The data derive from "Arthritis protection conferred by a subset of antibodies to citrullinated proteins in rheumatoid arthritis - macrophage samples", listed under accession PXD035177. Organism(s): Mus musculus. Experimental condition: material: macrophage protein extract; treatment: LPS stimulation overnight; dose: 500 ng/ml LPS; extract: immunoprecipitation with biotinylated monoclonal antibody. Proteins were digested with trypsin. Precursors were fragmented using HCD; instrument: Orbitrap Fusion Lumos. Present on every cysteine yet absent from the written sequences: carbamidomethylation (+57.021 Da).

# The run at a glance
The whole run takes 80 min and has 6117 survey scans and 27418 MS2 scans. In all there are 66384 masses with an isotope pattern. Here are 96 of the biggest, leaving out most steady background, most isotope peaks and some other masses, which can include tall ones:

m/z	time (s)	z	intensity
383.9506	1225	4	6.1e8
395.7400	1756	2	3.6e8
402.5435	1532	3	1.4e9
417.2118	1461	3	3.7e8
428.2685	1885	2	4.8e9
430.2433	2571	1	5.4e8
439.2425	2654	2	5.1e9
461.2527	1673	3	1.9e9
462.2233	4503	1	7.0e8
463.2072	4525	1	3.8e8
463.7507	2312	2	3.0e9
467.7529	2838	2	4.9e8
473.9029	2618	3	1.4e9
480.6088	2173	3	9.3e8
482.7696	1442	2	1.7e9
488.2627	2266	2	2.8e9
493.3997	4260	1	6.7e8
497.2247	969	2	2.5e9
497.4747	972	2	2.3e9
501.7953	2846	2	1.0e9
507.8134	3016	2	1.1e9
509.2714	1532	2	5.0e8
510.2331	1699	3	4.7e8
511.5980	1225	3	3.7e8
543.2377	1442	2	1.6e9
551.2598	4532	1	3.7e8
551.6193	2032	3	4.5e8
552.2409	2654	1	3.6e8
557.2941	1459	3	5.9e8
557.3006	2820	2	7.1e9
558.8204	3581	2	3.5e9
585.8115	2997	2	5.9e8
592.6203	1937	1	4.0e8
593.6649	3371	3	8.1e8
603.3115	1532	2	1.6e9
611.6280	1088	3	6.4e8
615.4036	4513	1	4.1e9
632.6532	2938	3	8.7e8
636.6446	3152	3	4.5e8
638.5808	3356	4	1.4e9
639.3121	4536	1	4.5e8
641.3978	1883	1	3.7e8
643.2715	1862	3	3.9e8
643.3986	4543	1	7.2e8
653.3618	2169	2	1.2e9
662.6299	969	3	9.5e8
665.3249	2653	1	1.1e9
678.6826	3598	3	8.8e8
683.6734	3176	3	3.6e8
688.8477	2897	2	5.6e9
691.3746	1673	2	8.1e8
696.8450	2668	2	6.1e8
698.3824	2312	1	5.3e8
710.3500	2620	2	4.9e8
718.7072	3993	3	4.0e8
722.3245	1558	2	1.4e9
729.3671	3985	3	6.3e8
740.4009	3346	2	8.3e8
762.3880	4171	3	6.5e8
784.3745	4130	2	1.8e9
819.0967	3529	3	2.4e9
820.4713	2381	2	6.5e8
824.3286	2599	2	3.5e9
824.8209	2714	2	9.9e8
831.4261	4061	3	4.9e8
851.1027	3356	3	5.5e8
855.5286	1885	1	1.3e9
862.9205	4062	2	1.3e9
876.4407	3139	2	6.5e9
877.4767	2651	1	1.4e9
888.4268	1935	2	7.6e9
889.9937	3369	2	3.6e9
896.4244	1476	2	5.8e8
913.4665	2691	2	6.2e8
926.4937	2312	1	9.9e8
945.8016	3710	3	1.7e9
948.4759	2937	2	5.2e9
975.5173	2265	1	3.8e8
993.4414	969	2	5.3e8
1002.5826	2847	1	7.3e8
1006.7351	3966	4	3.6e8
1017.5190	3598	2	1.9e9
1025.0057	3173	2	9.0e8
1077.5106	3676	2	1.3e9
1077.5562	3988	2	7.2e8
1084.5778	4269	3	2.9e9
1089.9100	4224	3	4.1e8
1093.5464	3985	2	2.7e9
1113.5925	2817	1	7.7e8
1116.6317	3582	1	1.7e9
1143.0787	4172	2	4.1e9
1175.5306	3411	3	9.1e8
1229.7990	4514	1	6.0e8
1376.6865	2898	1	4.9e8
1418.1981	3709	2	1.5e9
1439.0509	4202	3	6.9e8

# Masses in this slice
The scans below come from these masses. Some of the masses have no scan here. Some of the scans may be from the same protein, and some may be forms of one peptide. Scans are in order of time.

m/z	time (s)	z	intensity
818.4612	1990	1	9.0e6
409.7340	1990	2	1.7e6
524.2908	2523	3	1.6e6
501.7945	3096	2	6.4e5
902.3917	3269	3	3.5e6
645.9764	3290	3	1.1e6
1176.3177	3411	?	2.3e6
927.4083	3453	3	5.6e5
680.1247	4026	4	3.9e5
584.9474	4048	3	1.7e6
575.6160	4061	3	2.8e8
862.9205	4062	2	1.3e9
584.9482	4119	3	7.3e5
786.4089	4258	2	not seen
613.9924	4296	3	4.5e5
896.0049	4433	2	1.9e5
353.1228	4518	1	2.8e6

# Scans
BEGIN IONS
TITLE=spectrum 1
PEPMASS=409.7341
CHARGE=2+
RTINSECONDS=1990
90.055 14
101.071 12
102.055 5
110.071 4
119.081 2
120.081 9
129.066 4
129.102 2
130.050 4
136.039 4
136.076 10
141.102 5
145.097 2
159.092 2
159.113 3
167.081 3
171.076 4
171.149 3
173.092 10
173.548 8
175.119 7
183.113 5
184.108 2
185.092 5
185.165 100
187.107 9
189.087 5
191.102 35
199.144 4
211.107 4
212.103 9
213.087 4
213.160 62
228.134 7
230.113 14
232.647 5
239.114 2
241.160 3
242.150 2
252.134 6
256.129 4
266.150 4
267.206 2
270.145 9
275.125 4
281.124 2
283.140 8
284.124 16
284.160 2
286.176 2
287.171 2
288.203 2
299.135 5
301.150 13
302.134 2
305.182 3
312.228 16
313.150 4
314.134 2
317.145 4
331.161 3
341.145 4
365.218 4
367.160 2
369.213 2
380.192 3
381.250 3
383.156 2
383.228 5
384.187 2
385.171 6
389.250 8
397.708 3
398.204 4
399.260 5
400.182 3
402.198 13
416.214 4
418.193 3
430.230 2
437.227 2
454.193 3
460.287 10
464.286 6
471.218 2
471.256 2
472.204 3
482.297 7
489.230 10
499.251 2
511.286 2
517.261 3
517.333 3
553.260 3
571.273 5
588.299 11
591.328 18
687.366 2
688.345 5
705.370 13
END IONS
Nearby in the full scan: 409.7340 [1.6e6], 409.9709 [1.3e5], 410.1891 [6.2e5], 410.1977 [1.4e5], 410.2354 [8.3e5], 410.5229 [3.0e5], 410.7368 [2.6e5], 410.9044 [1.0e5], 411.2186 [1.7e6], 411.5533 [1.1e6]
Peak assignments: 90.06 is y1, 101.07 is immonium Q, 159.11 is int. VS-CO, 171.08 is int. ST-H2O, 171.15 is int. VV-CO, 173.09 is y2-H2O, 185.17 is a2, 187.11 is int. VS, 189.09 is int. ST, 191.10 is y2, 199.14 is int. VV, 212.10 is int. TQ-H2O, 213.16 is b2, 230.11 is int. TQ, 286.18 is int. VVS, 299.14 is int. STQ-H2O, 301.15 is y3-H2O, 302.13 is y3-NH3, 312.23 is b3, 313.15 is int. TQT-H2O, 317.15 is int. STQ, 331.16 is int. TQT, 381.25 is b4-H2O, 399.26 is b4, 402.20 is y4-H2O, 416.21 is int. VSTQ, 418.19 is int. STQT, 482.30 is b5-H2O, 489.23 is y5-H2O, 588.30 is y6-H2O, 687.37 is y7-H2O, 688.35 is y7-NH3, 705.37 is y7
Shortlist:
1. LVVSTQTA	99%

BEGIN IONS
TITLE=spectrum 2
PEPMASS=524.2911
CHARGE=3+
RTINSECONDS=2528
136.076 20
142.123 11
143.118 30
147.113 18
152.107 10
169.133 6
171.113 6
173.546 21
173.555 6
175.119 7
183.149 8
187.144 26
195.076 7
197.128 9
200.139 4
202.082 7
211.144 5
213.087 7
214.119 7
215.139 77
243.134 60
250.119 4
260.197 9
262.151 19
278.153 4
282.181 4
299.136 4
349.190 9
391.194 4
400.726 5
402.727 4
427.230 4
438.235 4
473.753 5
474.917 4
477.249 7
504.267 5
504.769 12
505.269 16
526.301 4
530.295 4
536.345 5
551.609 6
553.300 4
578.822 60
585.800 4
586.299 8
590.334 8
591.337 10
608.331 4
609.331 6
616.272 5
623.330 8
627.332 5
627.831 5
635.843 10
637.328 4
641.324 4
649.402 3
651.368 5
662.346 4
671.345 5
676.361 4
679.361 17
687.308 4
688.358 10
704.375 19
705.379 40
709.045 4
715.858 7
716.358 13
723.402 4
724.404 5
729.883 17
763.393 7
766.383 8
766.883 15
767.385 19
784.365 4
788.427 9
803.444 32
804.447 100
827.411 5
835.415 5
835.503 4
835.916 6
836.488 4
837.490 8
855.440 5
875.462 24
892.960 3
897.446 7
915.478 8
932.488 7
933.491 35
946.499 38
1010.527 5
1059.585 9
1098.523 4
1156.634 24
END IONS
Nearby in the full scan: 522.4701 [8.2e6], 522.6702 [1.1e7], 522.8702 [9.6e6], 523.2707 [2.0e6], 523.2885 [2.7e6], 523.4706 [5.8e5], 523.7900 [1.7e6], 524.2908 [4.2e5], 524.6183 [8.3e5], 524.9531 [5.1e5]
Peak assignments: none made
Shortlist: unassigned

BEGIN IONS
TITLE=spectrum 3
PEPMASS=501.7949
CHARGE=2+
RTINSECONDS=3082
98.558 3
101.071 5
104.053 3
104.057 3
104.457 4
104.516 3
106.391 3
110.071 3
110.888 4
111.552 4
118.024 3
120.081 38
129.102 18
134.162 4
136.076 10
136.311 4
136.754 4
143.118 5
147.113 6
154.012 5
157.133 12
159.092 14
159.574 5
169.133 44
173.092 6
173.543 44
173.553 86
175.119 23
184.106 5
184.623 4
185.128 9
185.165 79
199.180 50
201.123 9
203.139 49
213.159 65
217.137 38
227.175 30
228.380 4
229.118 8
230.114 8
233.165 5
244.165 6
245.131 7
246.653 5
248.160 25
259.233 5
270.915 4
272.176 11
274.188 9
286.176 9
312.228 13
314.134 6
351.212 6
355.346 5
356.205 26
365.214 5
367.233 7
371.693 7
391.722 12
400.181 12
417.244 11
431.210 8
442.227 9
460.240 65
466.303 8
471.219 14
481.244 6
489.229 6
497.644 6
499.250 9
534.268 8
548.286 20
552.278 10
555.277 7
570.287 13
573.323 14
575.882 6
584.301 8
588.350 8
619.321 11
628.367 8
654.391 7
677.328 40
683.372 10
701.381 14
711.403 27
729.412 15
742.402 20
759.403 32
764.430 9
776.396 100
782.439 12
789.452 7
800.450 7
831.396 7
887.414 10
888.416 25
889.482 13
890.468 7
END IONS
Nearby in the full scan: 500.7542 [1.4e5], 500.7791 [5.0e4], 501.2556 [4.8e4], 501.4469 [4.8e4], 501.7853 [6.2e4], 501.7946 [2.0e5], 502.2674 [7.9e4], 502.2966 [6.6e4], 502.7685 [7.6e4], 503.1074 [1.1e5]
Peak assignments: 101.07 is immonium Q, 185.13 is y2-H2O, 185.17 is a2, 203.14 is y2, 213.16 is b2, 312.23 is b3, 628.37 is b6, 711.40 is b7-H2O, 729.41 is b7, 782.44 is b8-H2O, 800.45 is b8
Shortlist:
1. LVVSTQTALA	98%

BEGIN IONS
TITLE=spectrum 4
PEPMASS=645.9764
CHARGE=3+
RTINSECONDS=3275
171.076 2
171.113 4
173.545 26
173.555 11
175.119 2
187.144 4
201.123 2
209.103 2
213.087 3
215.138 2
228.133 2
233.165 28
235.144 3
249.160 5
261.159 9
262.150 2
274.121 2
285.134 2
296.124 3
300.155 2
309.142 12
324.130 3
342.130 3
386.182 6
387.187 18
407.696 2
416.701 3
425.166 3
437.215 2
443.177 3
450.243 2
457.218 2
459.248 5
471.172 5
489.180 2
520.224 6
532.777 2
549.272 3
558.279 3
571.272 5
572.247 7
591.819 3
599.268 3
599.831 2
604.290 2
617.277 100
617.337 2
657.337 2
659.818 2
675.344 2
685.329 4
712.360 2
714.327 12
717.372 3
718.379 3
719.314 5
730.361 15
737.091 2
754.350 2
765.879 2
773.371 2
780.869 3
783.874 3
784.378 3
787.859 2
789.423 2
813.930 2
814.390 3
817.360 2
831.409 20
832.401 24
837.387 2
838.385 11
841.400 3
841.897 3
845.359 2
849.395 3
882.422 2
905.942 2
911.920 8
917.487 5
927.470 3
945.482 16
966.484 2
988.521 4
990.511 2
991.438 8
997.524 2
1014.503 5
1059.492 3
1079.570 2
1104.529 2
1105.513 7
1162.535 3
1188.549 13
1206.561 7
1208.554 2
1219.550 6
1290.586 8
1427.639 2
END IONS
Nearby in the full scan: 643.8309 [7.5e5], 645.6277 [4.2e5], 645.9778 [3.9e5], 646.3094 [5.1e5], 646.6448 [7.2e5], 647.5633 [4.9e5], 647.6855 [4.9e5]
Peak assignments: 187.14 is int. TL-CO, 209.10 is int. HA, 213.09 is int. PD, 215.14 is int. TL, 233.17 is a2, 261.16 is b2, 274.12 is int. IC, 285.13 is int. FH, 300.16 is int. ADI, 309.14 is y5(2+), 324.13 is int. HAD, 342.13 is int. PDT[+27.9949], 386.18 is int. TFH, 387.19 is y3-H2O, 407.70 is b7-H2O(2+), 416.70 is b7(2+), 437.22 is int. HADI, 457.22 is int. TFHA, 471.17 is int. PDT[+27.9949]E, 520.22 is y4, 599.27 is y5-H2O, 617.28 is y5, 714.33 is y12(2+), 717.37 is b6, 730.36 is y6, 787.86 is y13(2+), 814.39 is b7-H2O, 831.41 is y7, 832.40 is b7, 838.39 is y14(2+), 911.92 is y15(2+), 917.49 is a8, 927.47 is b8-H2O, 945.48 is b8, 991.44 is y8, 1104.53 is y9, 1105.51 is b9, 1188.55 is b10-H2O, 1206.56 is b10, 1219.55 is y10, 1290.59 is y11, 1427.64 is y12
Shortlist:
1. LFTFHADICTLPDT[+27.9949]EK	85%

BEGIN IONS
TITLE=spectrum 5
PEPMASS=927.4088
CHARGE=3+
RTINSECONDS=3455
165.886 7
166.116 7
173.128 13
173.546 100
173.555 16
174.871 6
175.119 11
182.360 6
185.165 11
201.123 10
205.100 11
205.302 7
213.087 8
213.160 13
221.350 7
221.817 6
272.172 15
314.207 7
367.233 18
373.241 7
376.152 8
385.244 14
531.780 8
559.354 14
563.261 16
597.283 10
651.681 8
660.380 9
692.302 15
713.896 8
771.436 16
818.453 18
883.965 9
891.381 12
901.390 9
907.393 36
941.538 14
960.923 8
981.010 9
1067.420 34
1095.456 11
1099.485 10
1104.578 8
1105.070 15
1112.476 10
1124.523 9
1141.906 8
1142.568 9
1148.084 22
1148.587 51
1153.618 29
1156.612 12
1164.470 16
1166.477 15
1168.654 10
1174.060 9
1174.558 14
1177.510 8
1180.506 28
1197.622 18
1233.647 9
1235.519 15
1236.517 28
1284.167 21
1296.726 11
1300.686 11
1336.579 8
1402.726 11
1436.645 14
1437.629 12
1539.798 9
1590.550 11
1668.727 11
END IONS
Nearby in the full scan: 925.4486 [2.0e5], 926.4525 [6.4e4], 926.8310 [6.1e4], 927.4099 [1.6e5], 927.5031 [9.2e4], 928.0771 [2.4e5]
Peak assignments: 175.12 is y1, 563.26 is y4, 692.30 is y5, 907.39 is y7, 1067.42 is y8, 1095.46 is b10-NH3, 1112.48 is b10, 1180.51 is y9, 1235.52 is y21(2+), 1668.73 is y13
Shortlist:
1. YFNAGQTCVAPDYILCSQEMQER	90%

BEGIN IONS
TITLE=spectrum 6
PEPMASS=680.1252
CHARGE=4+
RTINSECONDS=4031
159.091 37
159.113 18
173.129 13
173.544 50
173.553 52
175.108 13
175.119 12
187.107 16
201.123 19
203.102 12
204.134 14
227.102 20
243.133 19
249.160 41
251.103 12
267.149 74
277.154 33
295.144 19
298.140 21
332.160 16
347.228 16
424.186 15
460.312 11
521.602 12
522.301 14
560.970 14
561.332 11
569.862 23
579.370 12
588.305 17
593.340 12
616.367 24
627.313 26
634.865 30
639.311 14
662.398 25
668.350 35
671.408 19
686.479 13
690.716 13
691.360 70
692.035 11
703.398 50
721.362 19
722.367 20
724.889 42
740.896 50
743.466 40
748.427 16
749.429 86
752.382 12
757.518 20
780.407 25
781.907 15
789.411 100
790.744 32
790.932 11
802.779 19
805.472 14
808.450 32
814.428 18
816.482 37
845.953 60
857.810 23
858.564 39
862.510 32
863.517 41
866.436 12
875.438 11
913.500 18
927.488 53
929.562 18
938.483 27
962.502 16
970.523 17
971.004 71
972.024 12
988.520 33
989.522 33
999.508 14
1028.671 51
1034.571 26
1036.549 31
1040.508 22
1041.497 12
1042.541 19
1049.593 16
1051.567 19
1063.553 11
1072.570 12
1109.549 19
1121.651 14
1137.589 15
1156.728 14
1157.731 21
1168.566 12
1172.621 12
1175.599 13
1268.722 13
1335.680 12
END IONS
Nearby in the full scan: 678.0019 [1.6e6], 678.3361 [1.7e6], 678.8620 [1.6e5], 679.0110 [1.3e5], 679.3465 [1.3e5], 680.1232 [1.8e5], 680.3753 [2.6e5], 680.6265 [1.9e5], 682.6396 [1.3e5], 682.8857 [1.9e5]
Peak assignments: 201.12 is y2-NH3, 267.15 is a2, 295.14 is b2, 424.19 is b3, 561.33 is y10(2+), 634.87 is y11(2+), 691.36 is b17(3+), 743.47 is y7, 748.43 is y13(2+), 808.45 is y21(3+), 970.52 is y17(2+), 1034.57 is y18(2+), 1036.55 is b17(2+), 1109.55 is b9, 1121.65 is y10, 1268.72 is y11
Shortlist:
1. FFELIKDTDINIFSYKPTLLTAK	99%

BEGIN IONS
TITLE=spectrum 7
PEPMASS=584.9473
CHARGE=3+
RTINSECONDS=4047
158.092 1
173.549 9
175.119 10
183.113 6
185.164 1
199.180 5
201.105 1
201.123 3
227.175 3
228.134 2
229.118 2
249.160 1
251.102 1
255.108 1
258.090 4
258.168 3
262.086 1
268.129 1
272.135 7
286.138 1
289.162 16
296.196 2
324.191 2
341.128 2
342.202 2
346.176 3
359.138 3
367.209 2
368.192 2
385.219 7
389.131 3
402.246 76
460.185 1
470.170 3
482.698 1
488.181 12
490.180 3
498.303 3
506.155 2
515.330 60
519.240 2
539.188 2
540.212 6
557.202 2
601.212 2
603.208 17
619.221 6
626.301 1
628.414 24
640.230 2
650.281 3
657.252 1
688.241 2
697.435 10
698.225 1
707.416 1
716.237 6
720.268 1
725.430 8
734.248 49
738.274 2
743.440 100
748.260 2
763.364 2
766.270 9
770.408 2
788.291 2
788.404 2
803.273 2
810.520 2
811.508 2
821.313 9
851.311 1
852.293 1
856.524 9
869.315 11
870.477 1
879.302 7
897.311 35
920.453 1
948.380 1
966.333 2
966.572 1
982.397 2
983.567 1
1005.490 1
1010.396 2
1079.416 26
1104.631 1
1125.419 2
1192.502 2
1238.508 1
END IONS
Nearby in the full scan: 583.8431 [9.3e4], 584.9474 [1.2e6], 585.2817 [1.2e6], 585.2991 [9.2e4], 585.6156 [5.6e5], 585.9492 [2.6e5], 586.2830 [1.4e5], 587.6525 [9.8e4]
Peak assignments: 158.09 is y1-NH3, 175.12 is y1, 199.18 is int. LI-CO, 201.11 is a2, 201.12 is int. LS[+27.9949]-CO, 227.18 is int. LI, 228.13 is int. LN, 229.12 is int. LS[+27.9949], 258.09 is int. PC, 258.17 is y4(2+), 262.09 is int. CT, 272.14 is y2-NH3, 289.16 is y2, 324.19 is int. LS[+27.9949]L-H2O, 341.13 is int. PCT-H2O, 342.20 is int. LS[+27.9949]L, 359.14 is int. PCT, 385.22 is y3-NH3, 389.13 is b3, 402.25 is y3, 488.18 is int. PCTE, 490.18 is b4, 498.30 is y4-NH3, 506.16 is int. CTED, 515.33 is y4, 601.21 is b5-H2O, 603.21 is int. PCTED, 619.22 is b5, 628.41 is y5, 716.24 is b6-H2O, 725.43 is y6-H2O, 734.25 is b6, 743.44 is y6, 766.27 is int. PCTEDY, 856.52 is y7, 869.32 is a7, 879.30 is b7-H2O, 897.31 is b7, 982.40 is a8, 1010.40 is b8, 1125.42 is b9, 1238.51 is b10
Shortlist:
1. MPCTEDYLS[+27.9949]LILNR	90%

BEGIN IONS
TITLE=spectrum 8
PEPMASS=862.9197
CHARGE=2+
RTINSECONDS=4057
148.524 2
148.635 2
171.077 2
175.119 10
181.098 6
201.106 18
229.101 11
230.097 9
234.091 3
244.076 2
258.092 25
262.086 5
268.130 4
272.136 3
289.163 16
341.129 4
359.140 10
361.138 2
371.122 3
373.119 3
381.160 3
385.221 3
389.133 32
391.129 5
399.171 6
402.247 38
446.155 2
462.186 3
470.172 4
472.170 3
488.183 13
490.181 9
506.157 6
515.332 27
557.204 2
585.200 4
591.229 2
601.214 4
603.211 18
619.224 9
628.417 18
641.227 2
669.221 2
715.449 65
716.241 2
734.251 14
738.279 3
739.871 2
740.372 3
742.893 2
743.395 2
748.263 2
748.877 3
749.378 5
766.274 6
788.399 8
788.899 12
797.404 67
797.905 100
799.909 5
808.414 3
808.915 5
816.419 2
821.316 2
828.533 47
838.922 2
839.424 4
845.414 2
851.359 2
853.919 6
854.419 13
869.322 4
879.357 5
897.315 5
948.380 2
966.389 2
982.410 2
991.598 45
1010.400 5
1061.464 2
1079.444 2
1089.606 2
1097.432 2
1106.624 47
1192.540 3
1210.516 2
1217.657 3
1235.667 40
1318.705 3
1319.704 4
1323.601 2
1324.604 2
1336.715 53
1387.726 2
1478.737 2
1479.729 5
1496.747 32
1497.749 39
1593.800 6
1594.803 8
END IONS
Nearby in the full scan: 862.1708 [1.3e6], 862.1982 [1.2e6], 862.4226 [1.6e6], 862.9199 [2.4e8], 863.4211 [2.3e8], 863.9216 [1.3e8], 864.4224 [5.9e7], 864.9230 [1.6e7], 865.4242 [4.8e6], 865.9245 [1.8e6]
Against scan 7, the neutral mass is about 28.00 Da lighter. Shared peaks include scan 7's b6, b7, b8, y1, y2, y3, y4 and y5. Moved by the same mass: scan 7's b9 to 1097.43, b10 to 1210.52, y6 to 715.45, y7 to 828.53.
Peak assignments: 175.12 is y1, 201.11 is a2, 229.10 is b2, 230.10 is int. PC-CO, 234.09 is int. CT-CO, 244.08 is int. CT-H2O, 258.09 is int. PC, 262.09 is int. CT, 272.14 is y2-NH3, 289.16 is y2, 341.13 is int. PCT-H2O, 359.14 is int. PCT, 361.14 is a3, 371.12 is b3-H2O, 373.12 is int. CTE-H2O, 385.22 is y3-NH3, 389.13 is b3, 391.13 is int. CTE, 402.25 is y3, 462.19 is a4, 472.17 is b4-H2O, 488.18 is int. PCTE, 490.18 is b4, 506.16 is int. CTED, 515.33 is y4, 591.23 is a5, 601.21 is b5-H2O, 603.21 is int. PCTED, 619.22 is b5, 628.42 is y5, 715.45 is y6, 716.24 is b6-H2O, 734.25 is b6, 739.87 is y12-H2O(2+), 740.37 is y12-H2O(2+) iso1, 748.88 is y12(2+), 749.38 is y12(2+) iso1, 766.27 is int. PCTEDY, 788.40 is y13-H2O(2+), 788.90 is y13-H2O(2+) iso1, 797.40 is y13(2+), 797.91 is y13(2+) iso1, 828.53 is y7, 853.92 is precursor-H2O(2+), 869.32 is a7, 897.32 is b7, 982.41 is a8, 991.60 is y8, 1010.40 is b8, 1089.61 is y9-NH3, 1097.43 is b9, 1106.62 is y9, 1210.52 is b10, 1217.66 is y10-H2O, 1235.67 is y10, 1318.71 is y11-H2O, 1319.70 is y11-H2O iso1, 1323.60 is b11, 1324.60 is b11 iso1, 1336.72 is y11, 1478.74 is y12-H2O, 1479.73 is y12-NH3, 1496.75 is y12, 1497.75 is y12 iso1, 1593.80 is y13, 1594.80 is y13 iso1
Shortlist:
1. MPCTEDYLSLILNR	99%

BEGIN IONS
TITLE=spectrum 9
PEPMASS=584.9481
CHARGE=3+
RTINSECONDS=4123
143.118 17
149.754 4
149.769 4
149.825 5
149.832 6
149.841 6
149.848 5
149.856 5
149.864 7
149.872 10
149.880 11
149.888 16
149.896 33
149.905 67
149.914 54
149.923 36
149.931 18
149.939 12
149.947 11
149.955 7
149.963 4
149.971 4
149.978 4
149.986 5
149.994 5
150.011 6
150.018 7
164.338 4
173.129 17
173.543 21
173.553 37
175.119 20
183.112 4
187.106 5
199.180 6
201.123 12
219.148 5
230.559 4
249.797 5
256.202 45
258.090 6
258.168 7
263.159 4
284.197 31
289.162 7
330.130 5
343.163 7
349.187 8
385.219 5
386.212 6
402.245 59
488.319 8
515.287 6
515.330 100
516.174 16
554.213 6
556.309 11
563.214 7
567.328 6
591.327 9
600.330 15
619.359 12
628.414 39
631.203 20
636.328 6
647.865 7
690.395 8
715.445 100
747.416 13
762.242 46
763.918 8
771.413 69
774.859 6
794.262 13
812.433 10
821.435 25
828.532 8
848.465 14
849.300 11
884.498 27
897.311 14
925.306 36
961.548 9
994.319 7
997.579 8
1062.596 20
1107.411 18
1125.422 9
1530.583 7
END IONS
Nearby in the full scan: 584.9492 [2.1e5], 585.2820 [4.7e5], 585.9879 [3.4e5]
The same precursor as scan 7. A modification may sit on another residue here, which would move the fragments between the two sites. The peaks in common include that scan's b9, y1, y2, y3, y4, y4(2+) and y5.
Peak assignments: 175.12 is y1, 258.17 is y4(2+), 289.16 is y2, 385.22 is y3-NH3, 402.25 is y3, 515.33 is y4, 516.17 is int. PCT[+27.9949]E, 628.41 is y5, 631.20 is int. PCT[+27.9949]ED, 715.45 is y6, 762.24 is b6, 794.26 is int. PCT[+27.9949]EDY, 828.53 is y7, 897.31 is a7, 925.31 is b7, 1107.41 is b9-H2O, 1125.42 is b9
Shortlist:
1. MPCT[+27.9949]EDYLSLILNR	55%
2. [+27.9949]-MPCTEDYLSLILNR	25%

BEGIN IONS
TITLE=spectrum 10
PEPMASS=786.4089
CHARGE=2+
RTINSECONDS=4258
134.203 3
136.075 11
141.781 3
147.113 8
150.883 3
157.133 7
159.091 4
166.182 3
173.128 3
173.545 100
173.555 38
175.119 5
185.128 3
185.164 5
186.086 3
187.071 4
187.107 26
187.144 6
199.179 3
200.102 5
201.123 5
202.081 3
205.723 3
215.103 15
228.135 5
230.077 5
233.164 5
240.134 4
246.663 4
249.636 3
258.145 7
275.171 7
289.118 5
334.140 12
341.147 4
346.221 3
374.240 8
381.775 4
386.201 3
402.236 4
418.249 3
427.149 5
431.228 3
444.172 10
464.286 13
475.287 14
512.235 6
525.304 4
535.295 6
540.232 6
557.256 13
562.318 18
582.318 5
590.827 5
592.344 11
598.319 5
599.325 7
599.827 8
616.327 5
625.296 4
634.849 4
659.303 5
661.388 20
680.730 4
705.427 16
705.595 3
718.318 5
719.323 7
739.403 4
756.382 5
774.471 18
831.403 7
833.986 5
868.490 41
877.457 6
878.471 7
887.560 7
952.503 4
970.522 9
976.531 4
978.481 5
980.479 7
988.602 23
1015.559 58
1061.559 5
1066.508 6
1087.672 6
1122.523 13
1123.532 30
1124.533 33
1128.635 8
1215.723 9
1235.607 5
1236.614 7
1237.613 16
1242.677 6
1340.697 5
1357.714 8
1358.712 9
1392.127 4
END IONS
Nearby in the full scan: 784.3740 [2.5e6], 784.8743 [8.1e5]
Peak assignments: 136.08 is immonium Y, 147.11 is y1, 187.11 is a2, 215.10 is b2, 427.15 is b4-NH3, 444.17 is b4, 464.29 is y4, 540.23 is b5-NH3, 557.26 is b5, 592.34 is y5, 705.43 is y6, 868.49 is y7, 980.48 is b8, 1015.56 is y8, 1128.64 is y9, 1242.68 is y10, 1340.70 is y11-NH3, 1357.71 is y11, 1358.71 is y11 iso1
Shortlist:
1. DVDNLFYLQGFLK	99%

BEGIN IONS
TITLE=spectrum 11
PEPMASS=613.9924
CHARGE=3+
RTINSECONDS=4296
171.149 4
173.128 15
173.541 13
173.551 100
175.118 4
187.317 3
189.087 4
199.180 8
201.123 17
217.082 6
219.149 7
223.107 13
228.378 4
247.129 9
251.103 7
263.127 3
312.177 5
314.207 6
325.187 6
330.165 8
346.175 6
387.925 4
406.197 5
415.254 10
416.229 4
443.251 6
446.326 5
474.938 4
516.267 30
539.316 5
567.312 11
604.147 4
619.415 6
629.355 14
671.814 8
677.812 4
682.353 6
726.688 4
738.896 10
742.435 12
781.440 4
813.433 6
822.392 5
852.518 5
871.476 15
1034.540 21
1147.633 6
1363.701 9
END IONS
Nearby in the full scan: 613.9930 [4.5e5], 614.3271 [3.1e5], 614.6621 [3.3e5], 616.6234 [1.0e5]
Peak assignments: 175.12 is y1, 223.11 is a2, 251.10 is b2, 312.18 is y2, 314.21 is int. SIL, 330.17 is int. LSE, 346.18 is b3-H2O, 406.20 is int. ELY, 443.25 is int. ILSE, 516.27 is y4, 629.36 is y5, 682.35 is y11(2+), 738.90 is y12(2+), 742.44 is y6, 871.48 is y7, 1034.54 is y8, 1147.63 is y9, 1363.70 is y11
Shortlist:
1. YSILSELYELIGFHR	99%

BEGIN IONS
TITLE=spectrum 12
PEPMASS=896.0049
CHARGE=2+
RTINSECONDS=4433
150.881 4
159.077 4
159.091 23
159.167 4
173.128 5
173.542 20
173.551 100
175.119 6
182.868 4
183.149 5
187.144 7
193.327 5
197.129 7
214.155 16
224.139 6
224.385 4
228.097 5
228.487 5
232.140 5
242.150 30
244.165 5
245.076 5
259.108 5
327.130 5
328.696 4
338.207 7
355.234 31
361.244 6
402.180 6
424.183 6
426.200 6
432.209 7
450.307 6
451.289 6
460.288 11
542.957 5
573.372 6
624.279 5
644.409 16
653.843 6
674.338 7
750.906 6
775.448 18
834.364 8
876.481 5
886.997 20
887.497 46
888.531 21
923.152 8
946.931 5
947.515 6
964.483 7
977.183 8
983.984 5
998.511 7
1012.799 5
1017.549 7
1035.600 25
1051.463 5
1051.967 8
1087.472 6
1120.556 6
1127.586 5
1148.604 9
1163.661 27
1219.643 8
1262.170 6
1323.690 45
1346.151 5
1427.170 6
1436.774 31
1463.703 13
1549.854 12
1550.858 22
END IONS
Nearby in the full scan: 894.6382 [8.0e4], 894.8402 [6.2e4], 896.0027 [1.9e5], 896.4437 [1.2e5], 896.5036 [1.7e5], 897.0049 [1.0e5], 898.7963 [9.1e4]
Peak assignments: 175.12 is y1, 214.16 is a2, 224.14 is b2-H2O, 242.15 is b2, 338.21 is b3-NH3, 355.23 is b3, 402.18 is int. LCQ, 450.31 is b4-H2O, 451.29 is b4-NH3, 460.29 is y4, 573.37 is y5, 644.41 is y6, 775.45 is y7, 887.00 is precursor-H2O(2+), 887.50 is precursor-NH3(2+), 888.53 is y8, 1035.60 is y9, 1163.66 is y10, 1323.69 is y11, 1436.77 is y12, 1549.85 is y13, 1550.86 is y13 iso1
Shortlist:
1. QLLLCQFLMALSVVR	99%
Likely co-fragmented peptide: GTGLDEAMEWLVETLK, charge 2, m/z 896.44; its peaks: 159.08 is b2, 361.24 is y3, 1148.60 is y9, 1219.64 is y10, 1463.70 is y12

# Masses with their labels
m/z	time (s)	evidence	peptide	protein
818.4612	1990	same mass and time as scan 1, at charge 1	LVVSTQTA	ALB of Bos taurus, a contaminant
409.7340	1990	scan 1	LVVSTQTA	ALB of Bos taurus, a contaminant
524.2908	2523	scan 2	unknown	-
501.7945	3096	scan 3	LVVSTQTALA	ALB of Bos taurus, a contaminant
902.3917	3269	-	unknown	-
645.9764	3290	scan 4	LFTFHADICTLPDT[+27.9949]EK	ALB of Bos taurus, a contaminant
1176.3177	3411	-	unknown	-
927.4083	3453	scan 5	YFNAGQTCVAPDYILCSQEMQER	Aldh3b1 (or a close relative)
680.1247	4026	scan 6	FFELIKDTDINIFSYKPTLLTAK	Cmtr1
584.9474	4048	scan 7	MPCTEDYLS[+27.9949]LILNR	ALB of Bos taurus, a contaminant
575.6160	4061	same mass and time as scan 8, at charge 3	MPCTEDYLSLILNR	ALB of Bos taurus, a contaminant
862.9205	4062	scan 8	MPCTEDYLSLILNR	ALB of Bos taurus, a contaminant
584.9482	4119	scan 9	MPCT[+27.9949]EDYLSLILNR (uncertain)	ALB of Bos taurus, a contaminant, if the peptide is right
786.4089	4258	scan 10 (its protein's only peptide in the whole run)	DVDNLFYLQGFLK	Dennd4b (rests on one peptide)
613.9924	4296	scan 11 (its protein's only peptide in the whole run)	YSILSELYELIGFHR	Trappc9 (rests on one peptide)
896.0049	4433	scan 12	QLLLCQFLMALSVVR	Cmtr1
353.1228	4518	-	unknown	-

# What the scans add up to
- Scans 1, 3, 4, 7 and 8: 4 peptides of Albumin (ALB, P02769, Bos taurus), a common contaminant. These scans cover residues 469-482, 529-544 and 598-607 of its 607 residues. Scan 9 may belong here too.
- Scans 6 and 12: 2 peptides of Cap-specific mRNA (nucleoside-2'-O-)-methyltransferase 1 (Cmtr1, Q9DBC3). These scans cover residues 381-395 and 557-579 of its 837 residues.